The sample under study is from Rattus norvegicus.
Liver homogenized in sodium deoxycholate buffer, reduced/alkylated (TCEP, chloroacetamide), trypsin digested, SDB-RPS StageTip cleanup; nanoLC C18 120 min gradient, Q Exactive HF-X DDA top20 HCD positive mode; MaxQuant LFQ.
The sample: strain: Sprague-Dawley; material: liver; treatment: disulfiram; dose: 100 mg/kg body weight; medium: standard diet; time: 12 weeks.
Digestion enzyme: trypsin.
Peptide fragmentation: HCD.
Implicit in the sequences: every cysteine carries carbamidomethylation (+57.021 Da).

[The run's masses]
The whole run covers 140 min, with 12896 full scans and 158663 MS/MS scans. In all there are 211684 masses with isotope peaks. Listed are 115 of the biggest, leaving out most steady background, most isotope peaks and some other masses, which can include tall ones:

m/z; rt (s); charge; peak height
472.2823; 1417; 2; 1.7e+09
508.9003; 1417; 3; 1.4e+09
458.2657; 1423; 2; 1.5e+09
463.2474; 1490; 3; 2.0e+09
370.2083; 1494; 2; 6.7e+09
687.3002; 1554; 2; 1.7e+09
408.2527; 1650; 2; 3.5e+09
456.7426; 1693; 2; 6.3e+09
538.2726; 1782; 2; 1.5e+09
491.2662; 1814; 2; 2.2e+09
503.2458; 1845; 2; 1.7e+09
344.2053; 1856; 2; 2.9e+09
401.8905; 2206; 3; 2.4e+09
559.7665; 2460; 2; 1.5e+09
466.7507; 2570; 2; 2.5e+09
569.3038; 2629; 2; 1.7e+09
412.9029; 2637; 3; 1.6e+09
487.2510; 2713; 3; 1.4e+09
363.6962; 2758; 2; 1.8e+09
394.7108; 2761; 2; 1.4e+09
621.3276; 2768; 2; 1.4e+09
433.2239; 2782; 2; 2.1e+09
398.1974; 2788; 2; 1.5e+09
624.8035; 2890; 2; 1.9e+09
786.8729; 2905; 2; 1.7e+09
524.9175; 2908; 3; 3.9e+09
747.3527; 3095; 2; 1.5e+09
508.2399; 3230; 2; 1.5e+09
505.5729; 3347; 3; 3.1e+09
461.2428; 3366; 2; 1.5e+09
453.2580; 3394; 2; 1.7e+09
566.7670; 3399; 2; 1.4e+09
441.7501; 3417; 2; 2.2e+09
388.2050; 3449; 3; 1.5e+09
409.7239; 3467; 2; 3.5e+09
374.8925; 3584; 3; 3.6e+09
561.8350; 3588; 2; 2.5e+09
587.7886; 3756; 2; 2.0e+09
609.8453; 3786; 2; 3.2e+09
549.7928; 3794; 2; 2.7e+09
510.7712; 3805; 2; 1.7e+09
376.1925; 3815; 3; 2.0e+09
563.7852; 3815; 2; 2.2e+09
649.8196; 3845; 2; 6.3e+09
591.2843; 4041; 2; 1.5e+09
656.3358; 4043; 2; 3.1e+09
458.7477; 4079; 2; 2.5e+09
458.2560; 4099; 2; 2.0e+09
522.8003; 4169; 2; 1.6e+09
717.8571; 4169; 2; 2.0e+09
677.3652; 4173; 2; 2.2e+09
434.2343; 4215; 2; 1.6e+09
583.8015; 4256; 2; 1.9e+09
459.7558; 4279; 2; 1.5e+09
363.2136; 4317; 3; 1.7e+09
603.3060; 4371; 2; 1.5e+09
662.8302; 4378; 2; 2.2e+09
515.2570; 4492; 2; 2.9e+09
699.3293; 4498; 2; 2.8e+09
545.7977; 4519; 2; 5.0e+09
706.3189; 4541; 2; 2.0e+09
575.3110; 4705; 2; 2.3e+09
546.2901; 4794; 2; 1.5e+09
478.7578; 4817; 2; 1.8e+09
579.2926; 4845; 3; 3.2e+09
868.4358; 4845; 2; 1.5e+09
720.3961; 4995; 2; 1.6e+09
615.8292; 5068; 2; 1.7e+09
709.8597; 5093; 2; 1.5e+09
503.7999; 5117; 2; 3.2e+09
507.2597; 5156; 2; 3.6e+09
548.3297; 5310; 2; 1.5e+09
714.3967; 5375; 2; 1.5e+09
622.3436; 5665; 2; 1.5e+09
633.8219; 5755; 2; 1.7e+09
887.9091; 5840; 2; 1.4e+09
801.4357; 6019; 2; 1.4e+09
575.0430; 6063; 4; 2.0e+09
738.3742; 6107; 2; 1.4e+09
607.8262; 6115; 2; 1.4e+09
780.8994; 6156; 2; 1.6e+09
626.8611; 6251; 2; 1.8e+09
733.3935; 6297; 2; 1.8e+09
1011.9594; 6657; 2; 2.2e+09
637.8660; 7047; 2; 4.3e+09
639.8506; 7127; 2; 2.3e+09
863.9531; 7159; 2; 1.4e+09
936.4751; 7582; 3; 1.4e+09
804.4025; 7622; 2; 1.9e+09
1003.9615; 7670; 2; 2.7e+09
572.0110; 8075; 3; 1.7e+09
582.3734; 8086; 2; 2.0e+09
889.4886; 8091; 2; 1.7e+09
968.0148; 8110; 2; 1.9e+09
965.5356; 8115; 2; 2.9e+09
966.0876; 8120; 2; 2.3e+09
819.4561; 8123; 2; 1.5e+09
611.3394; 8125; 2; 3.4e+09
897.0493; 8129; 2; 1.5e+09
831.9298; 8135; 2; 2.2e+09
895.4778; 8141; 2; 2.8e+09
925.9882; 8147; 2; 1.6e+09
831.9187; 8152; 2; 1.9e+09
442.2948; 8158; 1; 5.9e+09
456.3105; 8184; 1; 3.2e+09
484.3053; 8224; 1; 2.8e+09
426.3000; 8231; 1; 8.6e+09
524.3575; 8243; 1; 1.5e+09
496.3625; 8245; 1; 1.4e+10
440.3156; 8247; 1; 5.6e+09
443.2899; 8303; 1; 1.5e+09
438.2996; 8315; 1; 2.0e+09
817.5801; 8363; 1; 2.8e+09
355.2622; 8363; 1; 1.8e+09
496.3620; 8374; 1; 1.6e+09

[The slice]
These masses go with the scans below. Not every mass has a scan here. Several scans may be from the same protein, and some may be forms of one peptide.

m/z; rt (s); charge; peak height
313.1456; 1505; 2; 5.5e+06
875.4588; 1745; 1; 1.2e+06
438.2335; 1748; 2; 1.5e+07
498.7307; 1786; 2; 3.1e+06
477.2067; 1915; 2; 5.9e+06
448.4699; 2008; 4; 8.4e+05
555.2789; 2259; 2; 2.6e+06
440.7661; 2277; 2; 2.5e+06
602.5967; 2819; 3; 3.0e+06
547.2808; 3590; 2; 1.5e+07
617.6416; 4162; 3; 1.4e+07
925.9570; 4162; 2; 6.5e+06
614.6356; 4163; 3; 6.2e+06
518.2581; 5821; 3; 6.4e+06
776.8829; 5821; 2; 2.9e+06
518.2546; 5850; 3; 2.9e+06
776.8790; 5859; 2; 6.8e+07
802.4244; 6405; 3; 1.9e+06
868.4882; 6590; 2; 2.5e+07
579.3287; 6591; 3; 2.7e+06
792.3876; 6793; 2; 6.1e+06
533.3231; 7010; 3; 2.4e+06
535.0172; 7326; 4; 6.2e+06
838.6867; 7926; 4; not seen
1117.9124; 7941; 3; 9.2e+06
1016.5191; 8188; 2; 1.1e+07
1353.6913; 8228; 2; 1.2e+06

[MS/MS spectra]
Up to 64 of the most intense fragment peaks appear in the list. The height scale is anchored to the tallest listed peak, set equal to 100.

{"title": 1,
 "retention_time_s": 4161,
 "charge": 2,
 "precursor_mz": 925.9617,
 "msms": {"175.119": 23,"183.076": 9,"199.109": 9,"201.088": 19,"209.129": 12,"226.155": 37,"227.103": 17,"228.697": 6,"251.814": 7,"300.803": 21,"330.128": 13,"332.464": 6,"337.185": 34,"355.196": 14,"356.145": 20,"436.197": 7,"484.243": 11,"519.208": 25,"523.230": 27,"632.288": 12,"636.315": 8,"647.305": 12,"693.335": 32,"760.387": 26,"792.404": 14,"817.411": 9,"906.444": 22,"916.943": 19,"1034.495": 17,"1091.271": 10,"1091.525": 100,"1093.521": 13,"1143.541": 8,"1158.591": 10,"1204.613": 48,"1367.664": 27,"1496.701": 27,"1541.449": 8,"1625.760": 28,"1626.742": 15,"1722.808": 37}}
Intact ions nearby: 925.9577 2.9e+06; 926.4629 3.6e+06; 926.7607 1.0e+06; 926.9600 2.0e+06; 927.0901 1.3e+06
What each peak is:
ion	m/z
y1	175.12
y3	436.20
y4	523.23
y5	636.32
y6	693.34
y7	792.40
y8	906.44
y9	1034.50
y10	1091.53
y11	1204.61
y12	1367.66
y13	1496.70
y14	1625.76
y15	1722.81
b2	226.16
b3	355.20
b4	484.24
b5	647.31
b6	760.39
b7	817.41
b10	1158.59
b2-NH3	209.13
b3-H2O	337.19
p-H2O++	916.94
internal PE-CO	199.11
internal PE	227.10
internal PEE	356.15
internal PEEY	519.21
internal PEEYI	632.29
Top hit: KPEEYIGQNVGLSTCR [almost certain]

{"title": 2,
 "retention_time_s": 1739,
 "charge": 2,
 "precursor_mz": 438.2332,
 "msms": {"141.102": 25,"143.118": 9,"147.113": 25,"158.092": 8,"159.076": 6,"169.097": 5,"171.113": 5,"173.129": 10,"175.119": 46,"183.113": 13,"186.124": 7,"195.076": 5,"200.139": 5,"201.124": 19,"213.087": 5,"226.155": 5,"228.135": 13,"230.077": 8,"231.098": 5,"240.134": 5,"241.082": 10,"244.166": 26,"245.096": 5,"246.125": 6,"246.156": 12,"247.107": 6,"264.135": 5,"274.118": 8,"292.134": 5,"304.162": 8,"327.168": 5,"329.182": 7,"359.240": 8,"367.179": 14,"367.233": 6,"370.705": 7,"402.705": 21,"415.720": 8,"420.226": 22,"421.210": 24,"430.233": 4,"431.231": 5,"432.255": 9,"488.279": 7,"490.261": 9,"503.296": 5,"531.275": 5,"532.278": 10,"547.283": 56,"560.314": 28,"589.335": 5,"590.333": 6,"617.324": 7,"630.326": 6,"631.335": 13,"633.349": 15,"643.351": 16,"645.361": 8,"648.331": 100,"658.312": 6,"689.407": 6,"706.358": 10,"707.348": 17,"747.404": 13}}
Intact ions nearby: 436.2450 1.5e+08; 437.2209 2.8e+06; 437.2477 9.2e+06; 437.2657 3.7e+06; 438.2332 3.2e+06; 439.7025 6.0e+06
What each peak is:
ion	m/z
y1	175.12
y2	304.16
y4	490.26
y5	547.28
y6	648.33
y7	747.40
b3	228.14
b4	329.18
y1-NH3	158.09
y6-H2O	630.33
a3	200.14
Top hit: GAVTGSVER [almost certain]

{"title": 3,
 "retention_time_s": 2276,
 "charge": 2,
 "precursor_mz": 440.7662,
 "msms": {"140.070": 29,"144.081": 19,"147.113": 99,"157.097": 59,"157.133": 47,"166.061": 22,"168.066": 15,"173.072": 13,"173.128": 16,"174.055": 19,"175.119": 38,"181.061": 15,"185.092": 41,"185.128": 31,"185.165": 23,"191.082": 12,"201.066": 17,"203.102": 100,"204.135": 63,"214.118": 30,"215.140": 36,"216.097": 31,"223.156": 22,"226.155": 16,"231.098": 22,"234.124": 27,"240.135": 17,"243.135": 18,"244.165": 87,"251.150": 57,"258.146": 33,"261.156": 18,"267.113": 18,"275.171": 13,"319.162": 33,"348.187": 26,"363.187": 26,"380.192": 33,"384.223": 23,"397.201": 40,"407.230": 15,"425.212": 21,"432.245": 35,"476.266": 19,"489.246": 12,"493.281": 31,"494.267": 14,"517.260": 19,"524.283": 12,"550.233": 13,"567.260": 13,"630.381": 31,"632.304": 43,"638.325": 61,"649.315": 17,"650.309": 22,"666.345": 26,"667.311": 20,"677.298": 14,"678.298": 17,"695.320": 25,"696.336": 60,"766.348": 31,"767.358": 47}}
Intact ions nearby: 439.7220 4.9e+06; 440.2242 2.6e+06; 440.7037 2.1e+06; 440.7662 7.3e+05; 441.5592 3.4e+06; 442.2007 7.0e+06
What each peak is:
ion	m/z
y1	147.11
y2	275.17
y5	630.38
y6++	384.22
b2	251.15
b3	380.19
b4	493.28
y2-NH3	258.15
a2	223.16
Top hit: LHEILQK [almost certain]

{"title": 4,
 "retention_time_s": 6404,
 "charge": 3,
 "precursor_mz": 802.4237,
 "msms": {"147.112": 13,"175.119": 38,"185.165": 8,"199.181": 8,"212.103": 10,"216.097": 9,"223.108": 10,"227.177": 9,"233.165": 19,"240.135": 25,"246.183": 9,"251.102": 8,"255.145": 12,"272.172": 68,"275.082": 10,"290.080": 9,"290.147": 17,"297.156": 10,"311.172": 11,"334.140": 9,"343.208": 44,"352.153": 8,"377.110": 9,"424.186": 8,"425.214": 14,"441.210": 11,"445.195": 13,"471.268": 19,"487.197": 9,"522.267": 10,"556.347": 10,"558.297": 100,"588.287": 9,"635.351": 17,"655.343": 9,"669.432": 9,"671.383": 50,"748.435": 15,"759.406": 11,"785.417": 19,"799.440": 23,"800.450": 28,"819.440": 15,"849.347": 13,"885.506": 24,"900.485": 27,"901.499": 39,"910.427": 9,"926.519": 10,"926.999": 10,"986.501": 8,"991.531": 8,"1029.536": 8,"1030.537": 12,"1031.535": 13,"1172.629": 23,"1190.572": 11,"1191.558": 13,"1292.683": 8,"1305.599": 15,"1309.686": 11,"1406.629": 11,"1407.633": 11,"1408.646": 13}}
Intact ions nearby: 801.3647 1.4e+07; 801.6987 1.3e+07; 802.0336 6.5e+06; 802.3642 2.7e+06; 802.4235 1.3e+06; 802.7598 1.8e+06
What each peak is:
ion	m/z
y1	175.12
y4	522.27
y5	635.35
y6	748.44
y14++	819.44
b2	240.14
b3	297.16
b4	425.21
y11-NH3	1292.68
b2-NH3	223.11
Top hit: [Gln->pyro-Glu]-QKGQETISQLHSTVHLIEFAR [almost certain]

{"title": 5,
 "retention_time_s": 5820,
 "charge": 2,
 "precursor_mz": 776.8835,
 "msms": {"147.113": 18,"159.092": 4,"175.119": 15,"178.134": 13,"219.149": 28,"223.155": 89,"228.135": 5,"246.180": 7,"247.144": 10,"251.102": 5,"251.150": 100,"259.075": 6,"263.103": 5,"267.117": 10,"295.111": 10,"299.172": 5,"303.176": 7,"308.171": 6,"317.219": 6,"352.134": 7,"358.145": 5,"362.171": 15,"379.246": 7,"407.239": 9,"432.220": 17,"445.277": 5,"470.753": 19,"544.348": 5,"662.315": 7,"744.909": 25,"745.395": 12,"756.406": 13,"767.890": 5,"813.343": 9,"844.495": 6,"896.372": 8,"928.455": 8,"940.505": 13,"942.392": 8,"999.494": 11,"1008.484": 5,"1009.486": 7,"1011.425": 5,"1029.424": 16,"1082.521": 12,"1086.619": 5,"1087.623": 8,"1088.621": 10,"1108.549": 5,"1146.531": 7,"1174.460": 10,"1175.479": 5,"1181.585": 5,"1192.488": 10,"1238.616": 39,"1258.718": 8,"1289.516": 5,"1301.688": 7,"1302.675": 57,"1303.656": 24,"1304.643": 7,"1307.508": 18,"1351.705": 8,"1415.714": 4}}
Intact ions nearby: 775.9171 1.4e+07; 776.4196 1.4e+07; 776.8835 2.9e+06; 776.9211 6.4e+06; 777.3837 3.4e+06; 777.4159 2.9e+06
What each peak is:
ion	m/z
y1	175.12
y6	756.41
y8	928.46
y9	999.49
y10	1146.53
y13	1415.71
b2	251.15
b3	308.17
b4	407.24
y12-CH4SO	1238.62
y13-CH4SO	1351.71
a2	223.16
a4	379.25
p-H2O++	767.89
Top hit: HLGVM[Oxidation]AGDIYSAFR [almost certain]
Another precursor seems to contribute: M[Oxidation]FGIDKDAIVQAVK [z=2] - y1 147.11, y2 246.18, b2 295.11, y3 317.22, b3 352.13, y4 445.28, y5 544.35, y10 1086.62

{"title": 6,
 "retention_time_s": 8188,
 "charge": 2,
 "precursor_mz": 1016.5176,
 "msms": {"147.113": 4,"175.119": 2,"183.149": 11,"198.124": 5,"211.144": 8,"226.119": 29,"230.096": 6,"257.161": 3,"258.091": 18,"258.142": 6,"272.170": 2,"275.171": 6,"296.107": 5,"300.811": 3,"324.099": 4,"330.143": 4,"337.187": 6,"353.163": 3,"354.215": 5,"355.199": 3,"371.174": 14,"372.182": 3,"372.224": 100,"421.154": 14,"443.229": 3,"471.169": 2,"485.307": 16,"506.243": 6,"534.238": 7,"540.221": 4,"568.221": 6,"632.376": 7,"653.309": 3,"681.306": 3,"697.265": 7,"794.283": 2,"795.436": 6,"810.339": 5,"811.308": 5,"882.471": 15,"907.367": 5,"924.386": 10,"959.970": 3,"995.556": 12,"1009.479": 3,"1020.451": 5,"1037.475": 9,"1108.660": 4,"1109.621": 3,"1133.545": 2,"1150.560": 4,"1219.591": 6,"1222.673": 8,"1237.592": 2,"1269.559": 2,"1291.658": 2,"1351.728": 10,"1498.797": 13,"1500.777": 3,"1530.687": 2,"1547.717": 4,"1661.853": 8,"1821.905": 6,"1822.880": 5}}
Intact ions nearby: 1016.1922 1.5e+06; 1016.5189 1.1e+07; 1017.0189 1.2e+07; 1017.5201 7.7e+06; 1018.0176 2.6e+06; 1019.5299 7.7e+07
What each peak is:
ion	m/z
y1	147.11
y2	275.17
y3	372.22
y4	485.31
y5	632.38
y6	795.44
y7	882.47
y8	995.56
y10	1222.67
y11	1351.73
y12	1498.80
y13	1661.85
y14	1821.91
y15++	959.97
b2	211.14
b3	371.17
b4	534.24
b5	681.31
b6	810.34
b7	924.39
b8	1037.48
b9	1150.56
b10	1237.59
b12	1547.72
y2-H2O	257.16
y2-NH3	258.14
y3-H2O	354.22
y3-NH3	355.20
b3-H2O	353.16
b7-NH3	907.37
b8-NH3	1020.45
b9-NH3	1133.55
b10-H2O	1219.59
b12-NH3	1530.69
a2	183.15
a4	506.24
a5	653.31
a8	1009.48
internal PQ-CO	198.12
internal PQ	226.12
internal PC-CO	230.10
internal PC	258.09
internal CY-CO	296.11
internal CY	324.10
internal PCY	421.15
internal CYF	471.17
internal PCYF	568.22
internal PCYFE	697.27
internal PCYFEN	811.31
Top hit: LPCYFENLLSYFLPQK [almost certain]

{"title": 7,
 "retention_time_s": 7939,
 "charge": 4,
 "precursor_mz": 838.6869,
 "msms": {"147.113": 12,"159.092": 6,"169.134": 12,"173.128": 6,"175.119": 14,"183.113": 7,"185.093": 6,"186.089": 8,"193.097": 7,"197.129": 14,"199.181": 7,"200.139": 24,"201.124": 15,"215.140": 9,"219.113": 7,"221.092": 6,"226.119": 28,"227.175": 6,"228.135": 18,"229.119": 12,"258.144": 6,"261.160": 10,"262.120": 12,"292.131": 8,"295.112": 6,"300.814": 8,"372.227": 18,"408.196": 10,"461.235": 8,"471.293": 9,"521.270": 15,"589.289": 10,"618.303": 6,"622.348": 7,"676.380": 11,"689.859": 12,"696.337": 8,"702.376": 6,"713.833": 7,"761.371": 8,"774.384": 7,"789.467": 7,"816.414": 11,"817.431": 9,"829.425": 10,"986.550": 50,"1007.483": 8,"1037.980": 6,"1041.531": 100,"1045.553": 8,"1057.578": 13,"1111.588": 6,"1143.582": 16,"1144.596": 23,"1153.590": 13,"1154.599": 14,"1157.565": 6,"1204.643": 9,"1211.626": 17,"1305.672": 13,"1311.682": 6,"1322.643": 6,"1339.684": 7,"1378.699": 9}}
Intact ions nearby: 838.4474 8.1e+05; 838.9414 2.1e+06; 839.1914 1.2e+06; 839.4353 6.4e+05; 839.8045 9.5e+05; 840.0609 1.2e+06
What each peak is:
ion	m/z
y1	147.11
y4	461.24
y5	589.29
y6	702.38
y7	816.41
y9	1041.53
y9++	521.27
y10	1154.60
y11	1211.63
y12	1339.68
b2	228.14
b12++	713.83
b21++	1204.64
y2-NH3	201.12
b7-H2O	817.43
b13-H2O++	761.37
a2	200.14
Top hit: NLTQQLHTTCQTLLFNVQGLPQNIQDQAK [highly likely]

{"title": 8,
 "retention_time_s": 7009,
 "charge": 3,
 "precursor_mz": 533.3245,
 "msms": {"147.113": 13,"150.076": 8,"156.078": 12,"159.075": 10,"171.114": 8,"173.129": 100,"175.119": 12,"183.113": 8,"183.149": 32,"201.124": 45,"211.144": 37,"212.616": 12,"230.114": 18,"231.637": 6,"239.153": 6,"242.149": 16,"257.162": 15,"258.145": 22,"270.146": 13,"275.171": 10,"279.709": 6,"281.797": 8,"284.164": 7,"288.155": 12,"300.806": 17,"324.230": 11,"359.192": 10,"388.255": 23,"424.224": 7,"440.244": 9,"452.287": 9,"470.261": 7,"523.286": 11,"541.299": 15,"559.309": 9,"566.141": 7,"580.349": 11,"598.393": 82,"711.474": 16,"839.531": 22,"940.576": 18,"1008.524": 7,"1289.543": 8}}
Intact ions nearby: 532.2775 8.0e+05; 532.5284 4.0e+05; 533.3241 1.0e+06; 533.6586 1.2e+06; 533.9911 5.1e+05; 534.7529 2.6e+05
What each peak is:
ion	m/z
y1	147.11
y2	275.17
y3	388.26
y5	598.39
y6	711.47
y8	839.53
y9	940.58
b2	201.12
b6	559.31
y2-H2O	257.16
y2-NH3	258.15
b2-H2O	183.11
b3-H2O	284.16
b5-H2O	470.26
b6-H2O	541.30
a2	173.13
internal TG	159.08
internal VA	171.11
internal LP-CO	183.15
internal LP	211.14
internal TGA	230.11
internal IQ	242.15
internal VTS-H2O	270.15
internal VTS	288.16
internal LPI	324.23
internal TSVA	359.19
internal PIIQ	452.29
Top hit: TVTSVAVTGALPIIQK [almost certain]

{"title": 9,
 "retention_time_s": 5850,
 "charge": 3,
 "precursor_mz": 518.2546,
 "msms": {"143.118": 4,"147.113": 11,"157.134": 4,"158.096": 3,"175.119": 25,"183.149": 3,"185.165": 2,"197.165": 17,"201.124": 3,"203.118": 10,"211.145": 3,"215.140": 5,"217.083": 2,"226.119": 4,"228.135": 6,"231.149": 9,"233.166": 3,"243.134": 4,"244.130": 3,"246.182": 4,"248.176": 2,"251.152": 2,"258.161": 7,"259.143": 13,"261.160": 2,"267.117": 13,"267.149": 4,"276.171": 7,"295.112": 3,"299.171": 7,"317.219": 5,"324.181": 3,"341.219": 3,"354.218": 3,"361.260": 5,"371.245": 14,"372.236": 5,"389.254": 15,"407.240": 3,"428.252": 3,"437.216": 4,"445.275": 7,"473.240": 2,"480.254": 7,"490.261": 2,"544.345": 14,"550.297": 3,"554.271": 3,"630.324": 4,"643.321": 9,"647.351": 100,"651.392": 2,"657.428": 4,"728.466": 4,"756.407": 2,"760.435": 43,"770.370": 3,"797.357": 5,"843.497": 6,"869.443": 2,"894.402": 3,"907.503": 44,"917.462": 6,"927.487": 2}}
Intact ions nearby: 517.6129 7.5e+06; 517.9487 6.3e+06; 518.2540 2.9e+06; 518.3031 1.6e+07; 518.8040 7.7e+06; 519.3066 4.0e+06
The same neutral mass as scan 5, in a different charge state and at about the same time. Recurring here: scan 5's b2, b4, y1 and y6.
What each peak is:
ion	m/z
y1	175.12
y4	480.25
y5	643.32
y6	756.41
b2	251.15
b4	407.24
b5	554.27
b8	797.36
Top hit: HLGVM[Oxidation]AGDIYSAFR [highly likely]
Another precursor seems to contribute: M[Oxidation]FGIDKDAIVQAVK [z=3] - y1 147.11, y2 246.18, b2 295.11, y3 317.22, y4 445.28, y5 544.35, y6 657.43, y7 728.47, y8 843.50, b8 894.40

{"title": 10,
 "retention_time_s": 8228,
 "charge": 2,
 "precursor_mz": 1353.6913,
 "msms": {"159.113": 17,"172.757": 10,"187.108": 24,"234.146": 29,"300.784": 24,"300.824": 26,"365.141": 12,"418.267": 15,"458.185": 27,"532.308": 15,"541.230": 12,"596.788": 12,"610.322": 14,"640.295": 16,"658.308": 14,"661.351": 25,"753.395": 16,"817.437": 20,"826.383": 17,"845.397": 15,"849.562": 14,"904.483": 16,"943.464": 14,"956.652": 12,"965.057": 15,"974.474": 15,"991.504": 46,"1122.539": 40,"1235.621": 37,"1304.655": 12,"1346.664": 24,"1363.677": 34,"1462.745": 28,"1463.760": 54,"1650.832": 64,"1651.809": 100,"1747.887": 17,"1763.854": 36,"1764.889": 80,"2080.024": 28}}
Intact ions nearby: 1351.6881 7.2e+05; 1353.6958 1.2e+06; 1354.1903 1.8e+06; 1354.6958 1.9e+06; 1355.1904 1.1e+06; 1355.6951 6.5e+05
What each peak is:
ion	m/z
y2	234.15
y4	418.27
y5	532.31
y6	661.35
y8	817.44
y9	904.48
y10	991.50
y11	1122.54
y12	1235.62
y13	1363.68
y14	1462.75
y16	1650.83
b2	187.11
b10	943.46
y10-NH3	974.47
y13-NH3	1346.66
b7-H2O	610.32
b9-H2O	826.38
a2	159.11
Top hit: SVVN[Deamidated]GGIDTVLGMVQLMSSGVENAISK [highly likely]

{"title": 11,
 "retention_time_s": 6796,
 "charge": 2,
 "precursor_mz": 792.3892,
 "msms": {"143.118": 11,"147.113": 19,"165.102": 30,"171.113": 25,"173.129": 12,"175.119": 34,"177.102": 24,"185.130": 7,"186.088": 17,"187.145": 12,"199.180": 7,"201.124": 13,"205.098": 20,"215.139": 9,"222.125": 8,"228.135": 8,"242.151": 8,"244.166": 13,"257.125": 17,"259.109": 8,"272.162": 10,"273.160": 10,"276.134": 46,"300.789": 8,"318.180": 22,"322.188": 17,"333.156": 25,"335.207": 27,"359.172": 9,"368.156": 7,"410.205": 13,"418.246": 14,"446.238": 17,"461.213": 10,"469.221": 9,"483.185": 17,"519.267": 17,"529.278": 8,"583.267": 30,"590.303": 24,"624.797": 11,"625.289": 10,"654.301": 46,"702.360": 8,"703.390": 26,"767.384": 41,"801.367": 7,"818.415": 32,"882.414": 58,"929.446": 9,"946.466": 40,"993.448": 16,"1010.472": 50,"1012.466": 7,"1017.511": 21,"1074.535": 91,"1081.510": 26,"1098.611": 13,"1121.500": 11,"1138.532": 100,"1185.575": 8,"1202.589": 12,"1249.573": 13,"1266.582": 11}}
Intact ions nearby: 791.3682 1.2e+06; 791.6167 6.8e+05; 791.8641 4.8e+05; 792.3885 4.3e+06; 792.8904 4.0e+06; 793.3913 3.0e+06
What each peak is:
ion	m/z
y1	175.12
y2	322.19
y3	469.22
y4	583.27
y5	654.30
y6	767.38
y7	882.41
y8	1010.47
y9	1081.51
y10	1138.53
y11	1266.58
b2	171.11
b3	318.18
b4	446.24
b7	702.36
y4-CH4SO	519.27
y5-CH4SO	590.30
y6-CH4SO	703.39
y7-CH4SO	818.42
y8-NH3	993.45
y9-CH4SO	1017.51
y10-CH4SO	1074.54
y10-NH3	1121.50
y11-CH4SO	1202.59
y11-NH3	1249.57
y11-H2O++	624.80
y11-NH3++	625.29
a2	143.12
a4	418.25
internal GF-CO	177.10
internal LA	185.13
internal QG	186.09
internal GF	205.10
internal QGA	257.13
internal FQ	276.13
internal GFQ	333.16
Top hit: LGFQGAQDLANM[Oxidation]FR [almost certain]

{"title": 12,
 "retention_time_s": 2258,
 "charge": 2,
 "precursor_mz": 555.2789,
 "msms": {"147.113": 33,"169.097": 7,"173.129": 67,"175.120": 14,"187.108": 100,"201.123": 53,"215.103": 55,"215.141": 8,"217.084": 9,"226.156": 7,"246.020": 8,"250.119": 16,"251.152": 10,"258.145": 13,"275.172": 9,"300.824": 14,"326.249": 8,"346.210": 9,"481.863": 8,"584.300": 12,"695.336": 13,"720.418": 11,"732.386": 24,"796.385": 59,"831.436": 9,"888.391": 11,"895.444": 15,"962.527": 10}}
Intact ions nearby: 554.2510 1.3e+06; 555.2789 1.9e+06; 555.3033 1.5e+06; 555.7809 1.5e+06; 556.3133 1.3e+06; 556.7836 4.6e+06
What each peak is:
ion	m/z
y1	147.11
y3	275.17
y4	346.21
y7	695.34
y8	796.39
y9	895.44
b2	215.10
y2-NH3	201.12
y3-NH3	258.15
y8-CH4SO	732.39
a2	187.11
Top hit: DVVTTTM[Oxidation]AGAK [almost certain]

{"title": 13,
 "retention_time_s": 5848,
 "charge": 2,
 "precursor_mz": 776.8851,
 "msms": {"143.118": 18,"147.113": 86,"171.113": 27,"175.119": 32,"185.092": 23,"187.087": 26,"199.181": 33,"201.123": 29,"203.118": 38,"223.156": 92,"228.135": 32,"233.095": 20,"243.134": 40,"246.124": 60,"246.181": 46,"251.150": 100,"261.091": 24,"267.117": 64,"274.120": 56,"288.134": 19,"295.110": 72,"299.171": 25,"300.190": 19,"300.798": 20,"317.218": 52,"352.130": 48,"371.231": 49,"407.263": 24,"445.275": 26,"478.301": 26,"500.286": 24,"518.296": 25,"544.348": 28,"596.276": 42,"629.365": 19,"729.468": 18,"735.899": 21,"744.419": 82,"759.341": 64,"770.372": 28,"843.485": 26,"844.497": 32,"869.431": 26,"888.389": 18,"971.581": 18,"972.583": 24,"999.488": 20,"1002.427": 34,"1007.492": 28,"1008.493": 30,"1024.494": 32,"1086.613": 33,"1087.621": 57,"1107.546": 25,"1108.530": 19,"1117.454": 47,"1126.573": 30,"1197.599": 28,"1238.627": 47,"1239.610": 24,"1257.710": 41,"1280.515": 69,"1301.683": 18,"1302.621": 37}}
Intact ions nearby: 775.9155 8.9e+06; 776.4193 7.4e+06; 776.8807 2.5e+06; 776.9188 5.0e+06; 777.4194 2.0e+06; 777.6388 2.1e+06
The same precursor as scan 5 and at about the same time. The peaks in common include that scan's b2, y1 and y9.
What each peak is:
ion	m/z
y1	175.12
y9	999.49
y12	1302.62
b2	251.15
a2	223.16
Top hit: HLGVM[Oxidation]AGDIYSAFR [about even]

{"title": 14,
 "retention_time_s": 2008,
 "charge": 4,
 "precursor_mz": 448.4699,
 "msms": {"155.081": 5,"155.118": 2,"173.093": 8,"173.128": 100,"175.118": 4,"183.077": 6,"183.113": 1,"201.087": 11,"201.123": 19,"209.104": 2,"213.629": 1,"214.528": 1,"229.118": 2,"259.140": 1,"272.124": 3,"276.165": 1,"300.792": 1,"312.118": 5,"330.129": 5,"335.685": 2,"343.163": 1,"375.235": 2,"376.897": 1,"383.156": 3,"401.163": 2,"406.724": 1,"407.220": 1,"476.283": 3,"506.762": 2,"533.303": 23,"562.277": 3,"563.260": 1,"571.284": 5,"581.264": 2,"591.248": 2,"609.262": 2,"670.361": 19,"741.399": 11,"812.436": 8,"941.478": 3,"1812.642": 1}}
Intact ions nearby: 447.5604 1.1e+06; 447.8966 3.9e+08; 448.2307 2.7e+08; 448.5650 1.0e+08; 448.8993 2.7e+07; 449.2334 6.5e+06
What each peak is: none made
Top hit: no confident match

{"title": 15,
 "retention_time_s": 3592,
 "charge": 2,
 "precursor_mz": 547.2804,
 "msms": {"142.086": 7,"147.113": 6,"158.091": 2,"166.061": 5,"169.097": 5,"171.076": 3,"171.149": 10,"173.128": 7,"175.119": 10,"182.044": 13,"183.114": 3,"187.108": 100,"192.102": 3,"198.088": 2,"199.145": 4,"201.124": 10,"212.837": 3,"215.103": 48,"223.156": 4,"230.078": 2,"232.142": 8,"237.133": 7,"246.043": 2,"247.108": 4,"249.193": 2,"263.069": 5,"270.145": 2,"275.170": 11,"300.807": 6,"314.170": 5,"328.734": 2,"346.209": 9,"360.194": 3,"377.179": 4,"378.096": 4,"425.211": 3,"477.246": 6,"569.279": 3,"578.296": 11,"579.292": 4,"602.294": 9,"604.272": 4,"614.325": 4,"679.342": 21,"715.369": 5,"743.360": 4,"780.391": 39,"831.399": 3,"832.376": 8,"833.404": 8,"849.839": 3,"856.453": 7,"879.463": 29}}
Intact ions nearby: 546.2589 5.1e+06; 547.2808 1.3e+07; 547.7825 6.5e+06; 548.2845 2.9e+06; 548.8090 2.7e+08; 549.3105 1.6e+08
Relative to scan 12, this peptide measures about 16.00 Da lighter. Recurring here: that scan's b2, y1, y3 and y4. Moved by the same mass: scan 12's y7 to 679.34, y8 to 780.39, y9 to 879.46.
What each peak is:
ion	m/z
y1	147.11
y3	275.17
y4	346.21
y5	477.25
y6	578.30
y7	679.34
y8	780.39
y9	879.46
b2	215.10
b3	314.17
y2-NH3	201.12
a2	187.11
internal VV-CO	171.15
internal VV	199.15
Top hit: DVVTTTMAGAK [almost certain]

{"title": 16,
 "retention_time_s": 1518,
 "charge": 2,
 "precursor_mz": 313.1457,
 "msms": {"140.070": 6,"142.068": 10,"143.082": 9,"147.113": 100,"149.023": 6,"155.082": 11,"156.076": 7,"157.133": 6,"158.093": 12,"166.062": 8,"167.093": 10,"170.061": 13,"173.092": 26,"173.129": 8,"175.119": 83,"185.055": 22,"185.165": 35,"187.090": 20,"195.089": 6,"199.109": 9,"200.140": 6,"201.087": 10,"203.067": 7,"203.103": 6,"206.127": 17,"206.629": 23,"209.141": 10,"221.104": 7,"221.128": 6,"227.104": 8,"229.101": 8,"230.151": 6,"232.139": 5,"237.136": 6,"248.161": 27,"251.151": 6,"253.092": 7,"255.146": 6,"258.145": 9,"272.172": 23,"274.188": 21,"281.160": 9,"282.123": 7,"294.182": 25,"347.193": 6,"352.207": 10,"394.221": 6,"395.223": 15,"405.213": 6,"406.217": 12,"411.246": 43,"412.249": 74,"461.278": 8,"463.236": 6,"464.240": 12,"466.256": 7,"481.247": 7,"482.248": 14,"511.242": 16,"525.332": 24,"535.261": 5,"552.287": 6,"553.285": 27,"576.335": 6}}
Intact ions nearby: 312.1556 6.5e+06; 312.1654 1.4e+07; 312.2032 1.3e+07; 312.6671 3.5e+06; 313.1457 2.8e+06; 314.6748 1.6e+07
What each peak is: none made
Top hit: unassigned

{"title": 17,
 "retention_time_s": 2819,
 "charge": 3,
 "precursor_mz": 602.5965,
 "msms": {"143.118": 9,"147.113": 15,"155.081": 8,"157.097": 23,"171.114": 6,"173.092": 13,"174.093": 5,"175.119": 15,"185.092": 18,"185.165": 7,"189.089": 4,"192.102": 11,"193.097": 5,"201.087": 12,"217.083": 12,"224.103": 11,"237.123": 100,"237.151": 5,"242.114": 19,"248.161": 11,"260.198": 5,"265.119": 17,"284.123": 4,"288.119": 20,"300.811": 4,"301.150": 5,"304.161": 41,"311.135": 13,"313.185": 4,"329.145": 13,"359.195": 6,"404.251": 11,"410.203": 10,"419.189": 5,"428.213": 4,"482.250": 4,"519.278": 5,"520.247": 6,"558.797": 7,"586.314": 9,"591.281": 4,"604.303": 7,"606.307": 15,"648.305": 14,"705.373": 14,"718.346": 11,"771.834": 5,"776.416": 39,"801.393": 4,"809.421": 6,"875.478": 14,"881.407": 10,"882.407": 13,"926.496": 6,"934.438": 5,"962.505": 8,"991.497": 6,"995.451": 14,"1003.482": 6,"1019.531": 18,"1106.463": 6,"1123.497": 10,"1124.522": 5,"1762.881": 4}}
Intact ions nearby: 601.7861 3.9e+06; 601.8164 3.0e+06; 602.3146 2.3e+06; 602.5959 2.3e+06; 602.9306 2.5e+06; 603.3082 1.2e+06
What each peak is:
ion	m/z
y1	175.12
y2	304.16
y3	419.19
y5	604.30
y6	718.35
y7	881.41
y8	995.45
b2	265.12
a2	237.12
internal TDA	288.12
internal GKD	301.15
Top hit: TYTDAMQNYNGKDER [almost certain]
Another precursor seems to contribute: VRPASSAASVYAGAGGSGSR [z=3] - y6 520.25, y7 591.28, y8 648.31, y10 882.41, b10 926.50

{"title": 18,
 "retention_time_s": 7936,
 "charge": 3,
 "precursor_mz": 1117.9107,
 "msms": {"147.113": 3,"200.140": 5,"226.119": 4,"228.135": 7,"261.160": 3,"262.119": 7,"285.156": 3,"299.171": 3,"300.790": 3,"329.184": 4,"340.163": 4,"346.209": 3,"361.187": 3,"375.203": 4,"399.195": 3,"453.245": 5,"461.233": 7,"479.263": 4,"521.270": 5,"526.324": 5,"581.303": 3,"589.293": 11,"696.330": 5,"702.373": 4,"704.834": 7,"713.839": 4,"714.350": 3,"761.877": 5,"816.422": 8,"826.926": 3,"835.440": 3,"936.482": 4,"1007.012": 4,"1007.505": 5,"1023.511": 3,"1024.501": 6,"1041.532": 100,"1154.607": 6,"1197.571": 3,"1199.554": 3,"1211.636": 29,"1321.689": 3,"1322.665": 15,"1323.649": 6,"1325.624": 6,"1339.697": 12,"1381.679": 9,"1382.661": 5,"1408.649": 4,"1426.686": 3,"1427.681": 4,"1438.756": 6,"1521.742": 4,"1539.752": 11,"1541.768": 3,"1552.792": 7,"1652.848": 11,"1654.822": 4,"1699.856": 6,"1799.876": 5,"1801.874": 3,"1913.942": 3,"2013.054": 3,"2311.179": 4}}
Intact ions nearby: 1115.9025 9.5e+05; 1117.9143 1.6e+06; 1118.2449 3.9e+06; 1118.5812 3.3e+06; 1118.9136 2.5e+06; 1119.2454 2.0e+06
Same neutral mass as scan 7, in a different charge state and at about the same time. Recurring here: scan 7's y5, y6, y7, y9, y9++, y10, y11 and y12.
What each peak is:
ion	m/z
y1	147.11
y3	346.21
y4	461.23
y5	589.29
y6	702.37
y7	816.42
y9	1041.53
y9++	521.27
y10	1154.61
y11	1211.64
y12	1339.70
y13	1438.76
y14	1552.79
y15	1699.86
b2	228.14
b3	329.18
b7	835.44
b8	936.48
b10	1197.57
b11	1325.62
b12	1426.69
b12++	713.84
b13	1539.75
b14	1652.85
b14++	826.93
b15	1799.88
b16	1913.94
b17	2013.05
b17++	1007.01
b20	2311.18
y9-H2O	1023.51
y9-NH3	1024.50
y12-H2O	1321.69
y12-NH3	1322.67
b12-H2O	1408.65
b12-H2O++	704.83
b13-H2O	1521.74
b13-NH3++	761.88
a2	200.14
internal PQ	226.12
internal LF	261.16
internal FN	262.12
internal VQG	285.16
internal QGL	299.17
internal HTT	340.16
internal FNV	361.19
internal LFN	375.20
internal NVQG	399.20
internal LHTT	453.25
internal PQNIQ	581.30
internal PQNIQD	696.33
b17++ iso1	1007.51
b12 iso1	1427.68
Top hit: NLTQQLHTTCQTLLFNVQGLPQNIQDQAK [almost certain]

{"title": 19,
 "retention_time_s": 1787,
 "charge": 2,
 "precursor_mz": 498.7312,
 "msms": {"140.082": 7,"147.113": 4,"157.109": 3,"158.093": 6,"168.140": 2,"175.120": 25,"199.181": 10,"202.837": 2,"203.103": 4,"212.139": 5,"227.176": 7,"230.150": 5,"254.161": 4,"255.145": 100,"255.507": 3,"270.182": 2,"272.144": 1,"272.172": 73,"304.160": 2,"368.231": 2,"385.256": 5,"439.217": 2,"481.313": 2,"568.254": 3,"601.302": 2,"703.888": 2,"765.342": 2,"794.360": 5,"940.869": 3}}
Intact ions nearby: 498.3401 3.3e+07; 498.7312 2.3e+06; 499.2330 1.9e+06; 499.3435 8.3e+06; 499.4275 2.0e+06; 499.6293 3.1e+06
What each peak is:
ion	m/z
y1	147.11
y3	439.22
y4	568.25
y6	794.36
b2	203.10
Top hit: TTPEEYEK [highly likely]

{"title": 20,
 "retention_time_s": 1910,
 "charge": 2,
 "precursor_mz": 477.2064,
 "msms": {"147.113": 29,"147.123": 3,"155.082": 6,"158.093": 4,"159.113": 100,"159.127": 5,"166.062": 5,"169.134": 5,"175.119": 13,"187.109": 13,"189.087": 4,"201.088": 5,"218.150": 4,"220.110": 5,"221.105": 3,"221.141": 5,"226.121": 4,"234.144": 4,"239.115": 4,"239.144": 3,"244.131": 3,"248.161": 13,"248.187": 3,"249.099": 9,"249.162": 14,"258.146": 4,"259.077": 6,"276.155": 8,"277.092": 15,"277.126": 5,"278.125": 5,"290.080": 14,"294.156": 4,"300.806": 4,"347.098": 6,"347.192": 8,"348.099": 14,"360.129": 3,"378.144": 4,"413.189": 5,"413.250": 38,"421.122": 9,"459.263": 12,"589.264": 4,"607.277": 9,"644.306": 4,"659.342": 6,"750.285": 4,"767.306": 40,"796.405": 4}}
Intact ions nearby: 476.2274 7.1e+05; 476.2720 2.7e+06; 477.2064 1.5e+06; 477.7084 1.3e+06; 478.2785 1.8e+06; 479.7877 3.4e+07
What each peak is:
ion	m/z
y1	147.11
y2	276.16
y3	347.19
y5	607.28
y6	767.31
b2	187.11
y2-H2O	258.15
y5-H2O	589.26
y6-NH3	750.29
a2	159.11
internal AE	201.09
internal CE	290.08
internal CEM	421.12
Top hit: SVCEMAEK [almost certain]

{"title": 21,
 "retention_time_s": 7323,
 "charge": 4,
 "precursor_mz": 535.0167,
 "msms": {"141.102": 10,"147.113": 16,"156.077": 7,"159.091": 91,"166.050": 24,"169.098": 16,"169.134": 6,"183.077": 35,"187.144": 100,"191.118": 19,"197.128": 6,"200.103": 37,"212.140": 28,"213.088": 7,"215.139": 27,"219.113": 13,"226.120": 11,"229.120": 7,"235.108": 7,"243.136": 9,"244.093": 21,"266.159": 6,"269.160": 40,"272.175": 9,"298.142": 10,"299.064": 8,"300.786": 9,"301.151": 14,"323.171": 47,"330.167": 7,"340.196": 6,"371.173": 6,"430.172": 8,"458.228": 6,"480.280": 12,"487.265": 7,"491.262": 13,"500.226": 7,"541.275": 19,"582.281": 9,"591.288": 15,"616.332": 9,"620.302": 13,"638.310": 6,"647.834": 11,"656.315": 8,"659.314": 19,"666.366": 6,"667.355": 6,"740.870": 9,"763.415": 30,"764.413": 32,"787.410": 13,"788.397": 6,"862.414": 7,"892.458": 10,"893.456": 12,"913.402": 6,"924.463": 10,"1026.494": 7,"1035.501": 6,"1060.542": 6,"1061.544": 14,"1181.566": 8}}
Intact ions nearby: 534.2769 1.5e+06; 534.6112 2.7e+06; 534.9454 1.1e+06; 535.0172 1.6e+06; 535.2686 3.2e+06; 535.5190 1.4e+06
What each peak is:
ion	m/z
y2	269.16
y3	340.20
y4	487.27
y6	659.31
y7	787.41
y8	924.46
y10	1181.57
y10++	591.29
y11++	647.83
y12++	740.87
y14++	862.41
b2	200.10
b3	301.15
y9-NH3	1035.50
y10-H2O++	582.28
b2-NH3	183.08
internal TLD	330.17
internal DQW	430.17
internal QTLD	458.23
immonium W	159.09
Top hit: AQTLDQWLEQHKGDFAHL [almost certain]
Another precursor seems to contribute: FAPPQPAEPWSFVK [z=3] - y1 147.11, b2 219.11, y4 480.28, b5 541.28, y6 763.42, y7 892.46, y9 1060.54

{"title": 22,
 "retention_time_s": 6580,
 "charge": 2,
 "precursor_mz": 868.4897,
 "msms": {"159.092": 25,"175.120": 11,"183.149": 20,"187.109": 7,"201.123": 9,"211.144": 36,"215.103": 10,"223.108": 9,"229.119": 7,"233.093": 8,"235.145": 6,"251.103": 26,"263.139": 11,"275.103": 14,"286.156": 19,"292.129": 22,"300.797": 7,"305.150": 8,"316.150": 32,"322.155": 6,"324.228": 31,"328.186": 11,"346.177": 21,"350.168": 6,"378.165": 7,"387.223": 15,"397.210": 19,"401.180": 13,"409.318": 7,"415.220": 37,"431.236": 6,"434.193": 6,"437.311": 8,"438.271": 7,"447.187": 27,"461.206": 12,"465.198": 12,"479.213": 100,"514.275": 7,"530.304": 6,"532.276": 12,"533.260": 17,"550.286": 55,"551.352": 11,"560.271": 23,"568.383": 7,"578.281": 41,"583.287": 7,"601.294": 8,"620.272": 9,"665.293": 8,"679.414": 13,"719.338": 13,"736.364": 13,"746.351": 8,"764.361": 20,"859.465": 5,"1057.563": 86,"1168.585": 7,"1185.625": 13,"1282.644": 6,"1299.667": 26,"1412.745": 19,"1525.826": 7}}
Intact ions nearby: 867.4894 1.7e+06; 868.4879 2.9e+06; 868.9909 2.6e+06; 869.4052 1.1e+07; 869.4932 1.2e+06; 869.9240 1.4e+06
What each peak is:
ion	m/z
y1	175.12
y4	431.24
y5	530.30
y8	859.47
y10	1057.56
y11	1185.63
y12	1299.67
y13	1412.75
y14	1525.83
b2	211.14
b3	324.23
b4	437.31
b5	551.35
b6	679.41
y11-NH3	1168.59
y12-NH3	1282.64
a2	183.15
a4	409.32
internal PILN	438.27
Top hit: LPILNQPTSEIVANAR [almost certain]

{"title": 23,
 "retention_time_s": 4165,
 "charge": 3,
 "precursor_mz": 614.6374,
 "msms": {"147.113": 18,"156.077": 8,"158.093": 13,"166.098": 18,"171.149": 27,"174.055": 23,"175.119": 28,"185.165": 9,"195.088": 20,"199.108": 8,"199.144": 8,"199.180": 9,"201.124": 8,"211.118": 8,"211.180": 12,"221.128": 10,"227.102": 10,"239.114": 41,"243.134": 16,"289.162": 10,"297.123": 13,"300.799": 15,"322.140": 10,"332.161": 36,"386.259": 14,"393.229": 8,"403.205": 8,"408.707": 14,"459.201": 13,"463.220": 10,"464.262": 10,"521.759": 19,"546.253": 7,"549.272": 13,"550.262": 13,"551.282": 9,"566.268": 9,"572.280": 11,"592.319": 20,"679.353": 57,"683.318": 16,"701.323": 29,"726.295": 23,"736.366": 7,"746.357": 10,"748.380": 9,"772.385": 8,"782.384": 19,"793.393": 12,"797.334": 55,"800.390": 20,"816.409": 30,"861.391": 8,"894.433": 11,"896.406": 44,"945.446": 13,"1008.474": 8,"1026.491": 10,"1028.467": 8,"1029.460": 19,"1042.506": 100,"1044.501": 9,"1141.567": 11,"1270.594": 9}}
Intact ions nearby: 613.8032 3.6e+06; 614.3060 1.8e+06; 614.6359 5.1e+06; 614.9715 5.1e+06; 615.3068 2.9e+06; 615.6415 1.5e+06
What each peak is:
ion	m/z
y1	175.12
y3	393.23
y4	464.26
y5	592.32
y6	679.35
y7	816.41
y7++	408.71
y8	945.45
y9	1042.51
y9++	521.76
y10	1141.57
y11	1270.59
b2	239.11
b4	459.20
b5	572.28
b6	701.32
b7	800.39
b9	1026.49
y1-NH3	158.09
y14-H2O++	793.39
b6-H2O	683.32
b7-H2O	782.38
b9-H2O	1008.47
a2	211.12
internal PE-CO	199.11
internal PE	227.10
internal LE	243.13
internal TGY	322.14
internal GYLE	463.22
Top hit: HTGYLEVPEHSQAAFR [almost certain]

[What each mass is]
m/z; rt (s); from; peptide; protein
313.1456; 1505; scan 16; unknown; -
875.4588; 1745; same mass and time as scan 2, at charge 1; GAVTGSVER; Plin2
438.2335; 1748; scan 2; GAVTGSVER; Plin2
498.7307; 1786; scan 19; TTPEEYEK; Nmral1
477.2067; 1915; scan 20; SVCEMAEK; Plin2
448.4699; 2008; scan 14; unknown; -
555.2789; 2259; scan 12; DVVTTTM[Oxidation]AGAK; Plin2
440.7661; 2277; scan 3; LHEILQK; Ppip5k2
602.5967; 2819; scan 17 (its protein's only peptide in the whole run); TYTDAMQNYNGKDER; Tspan7 (rests on one peptide)
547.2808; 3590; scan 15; DVVTTTMAGAK; Plin2
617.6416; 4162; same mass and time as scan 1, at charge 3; KPEEYIGQNVGLSTCR; Nmral1
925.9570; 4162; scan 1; KPEEYIGQNVGLSTCR; Nmral1
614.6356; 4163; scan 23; HTGYLEVPEHSQAAFR; Trmt10c
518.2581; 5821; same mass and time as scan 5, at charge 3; HLGVM[Oxidation]AGDIYSAFR; Plin2
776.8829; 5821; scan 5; HLGVM[Oxidation]AGDIYSAFR; Plin2
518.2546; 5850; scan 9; HLGVM[Oxidation]AGDIYSAFR; Plin2
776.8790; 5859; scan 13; HLGVM[Oxidation]AGDIYSAFR (uncertain); Plin2, if the peptide is right
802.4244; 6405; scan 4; [Gln->pyro-Glu]-QKGQETISQLHSTVHLIEFAR; Plin2
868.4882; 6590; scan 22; LPILNQPTSEIVANAR; Plin2
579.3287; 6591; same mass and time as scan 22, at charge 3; LPILNQPTSEIVANAR; Plin2
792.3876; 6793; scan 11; LGFQGAQDLANM[Oxidation]FR; Nmral1
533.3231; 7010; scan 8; TVTSVAVTGALPIIQK; Plin2
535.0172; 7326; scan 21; AQTLDQWLEQHKGDFAHL; Nmral1
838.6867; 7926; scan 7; NLTQQLHTTCQTLLFNVQGLPQNIQDQAK; Plin2
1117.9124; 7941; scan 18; NLTQQLHTTCQTLLFNVQGLPQNIQDQAK; Plin2
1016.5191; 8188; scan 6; LPCYFENLLSYFLPQK; Nmral1
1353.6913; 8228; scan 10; SVVN[Deamidated]GGIDTVLGMVQLMSSGVENAISK; Plin2

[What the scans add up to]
- Scans 1, 6, 11, 19 and 21: 5 peptides of NmrA-like family domain-containing protein 1 (Nmral1, A0A8I6G633). These scans cover residues 158-173, 209-224, 247-268 and 288-305 of its 305 residues.
- Scans 2, 4, 5, 7, 8, 9, 10, 12, 15, 18, 20 and 22: 9 peptides of Perilipin (Plin2, A0A8I6AJ35). These scans cover residues 78-85, 89-104, 127-142, 150-160, 176-184, 187-213, 275-295 and 344-386 of its 454 residues. Scan 13 may belong here too.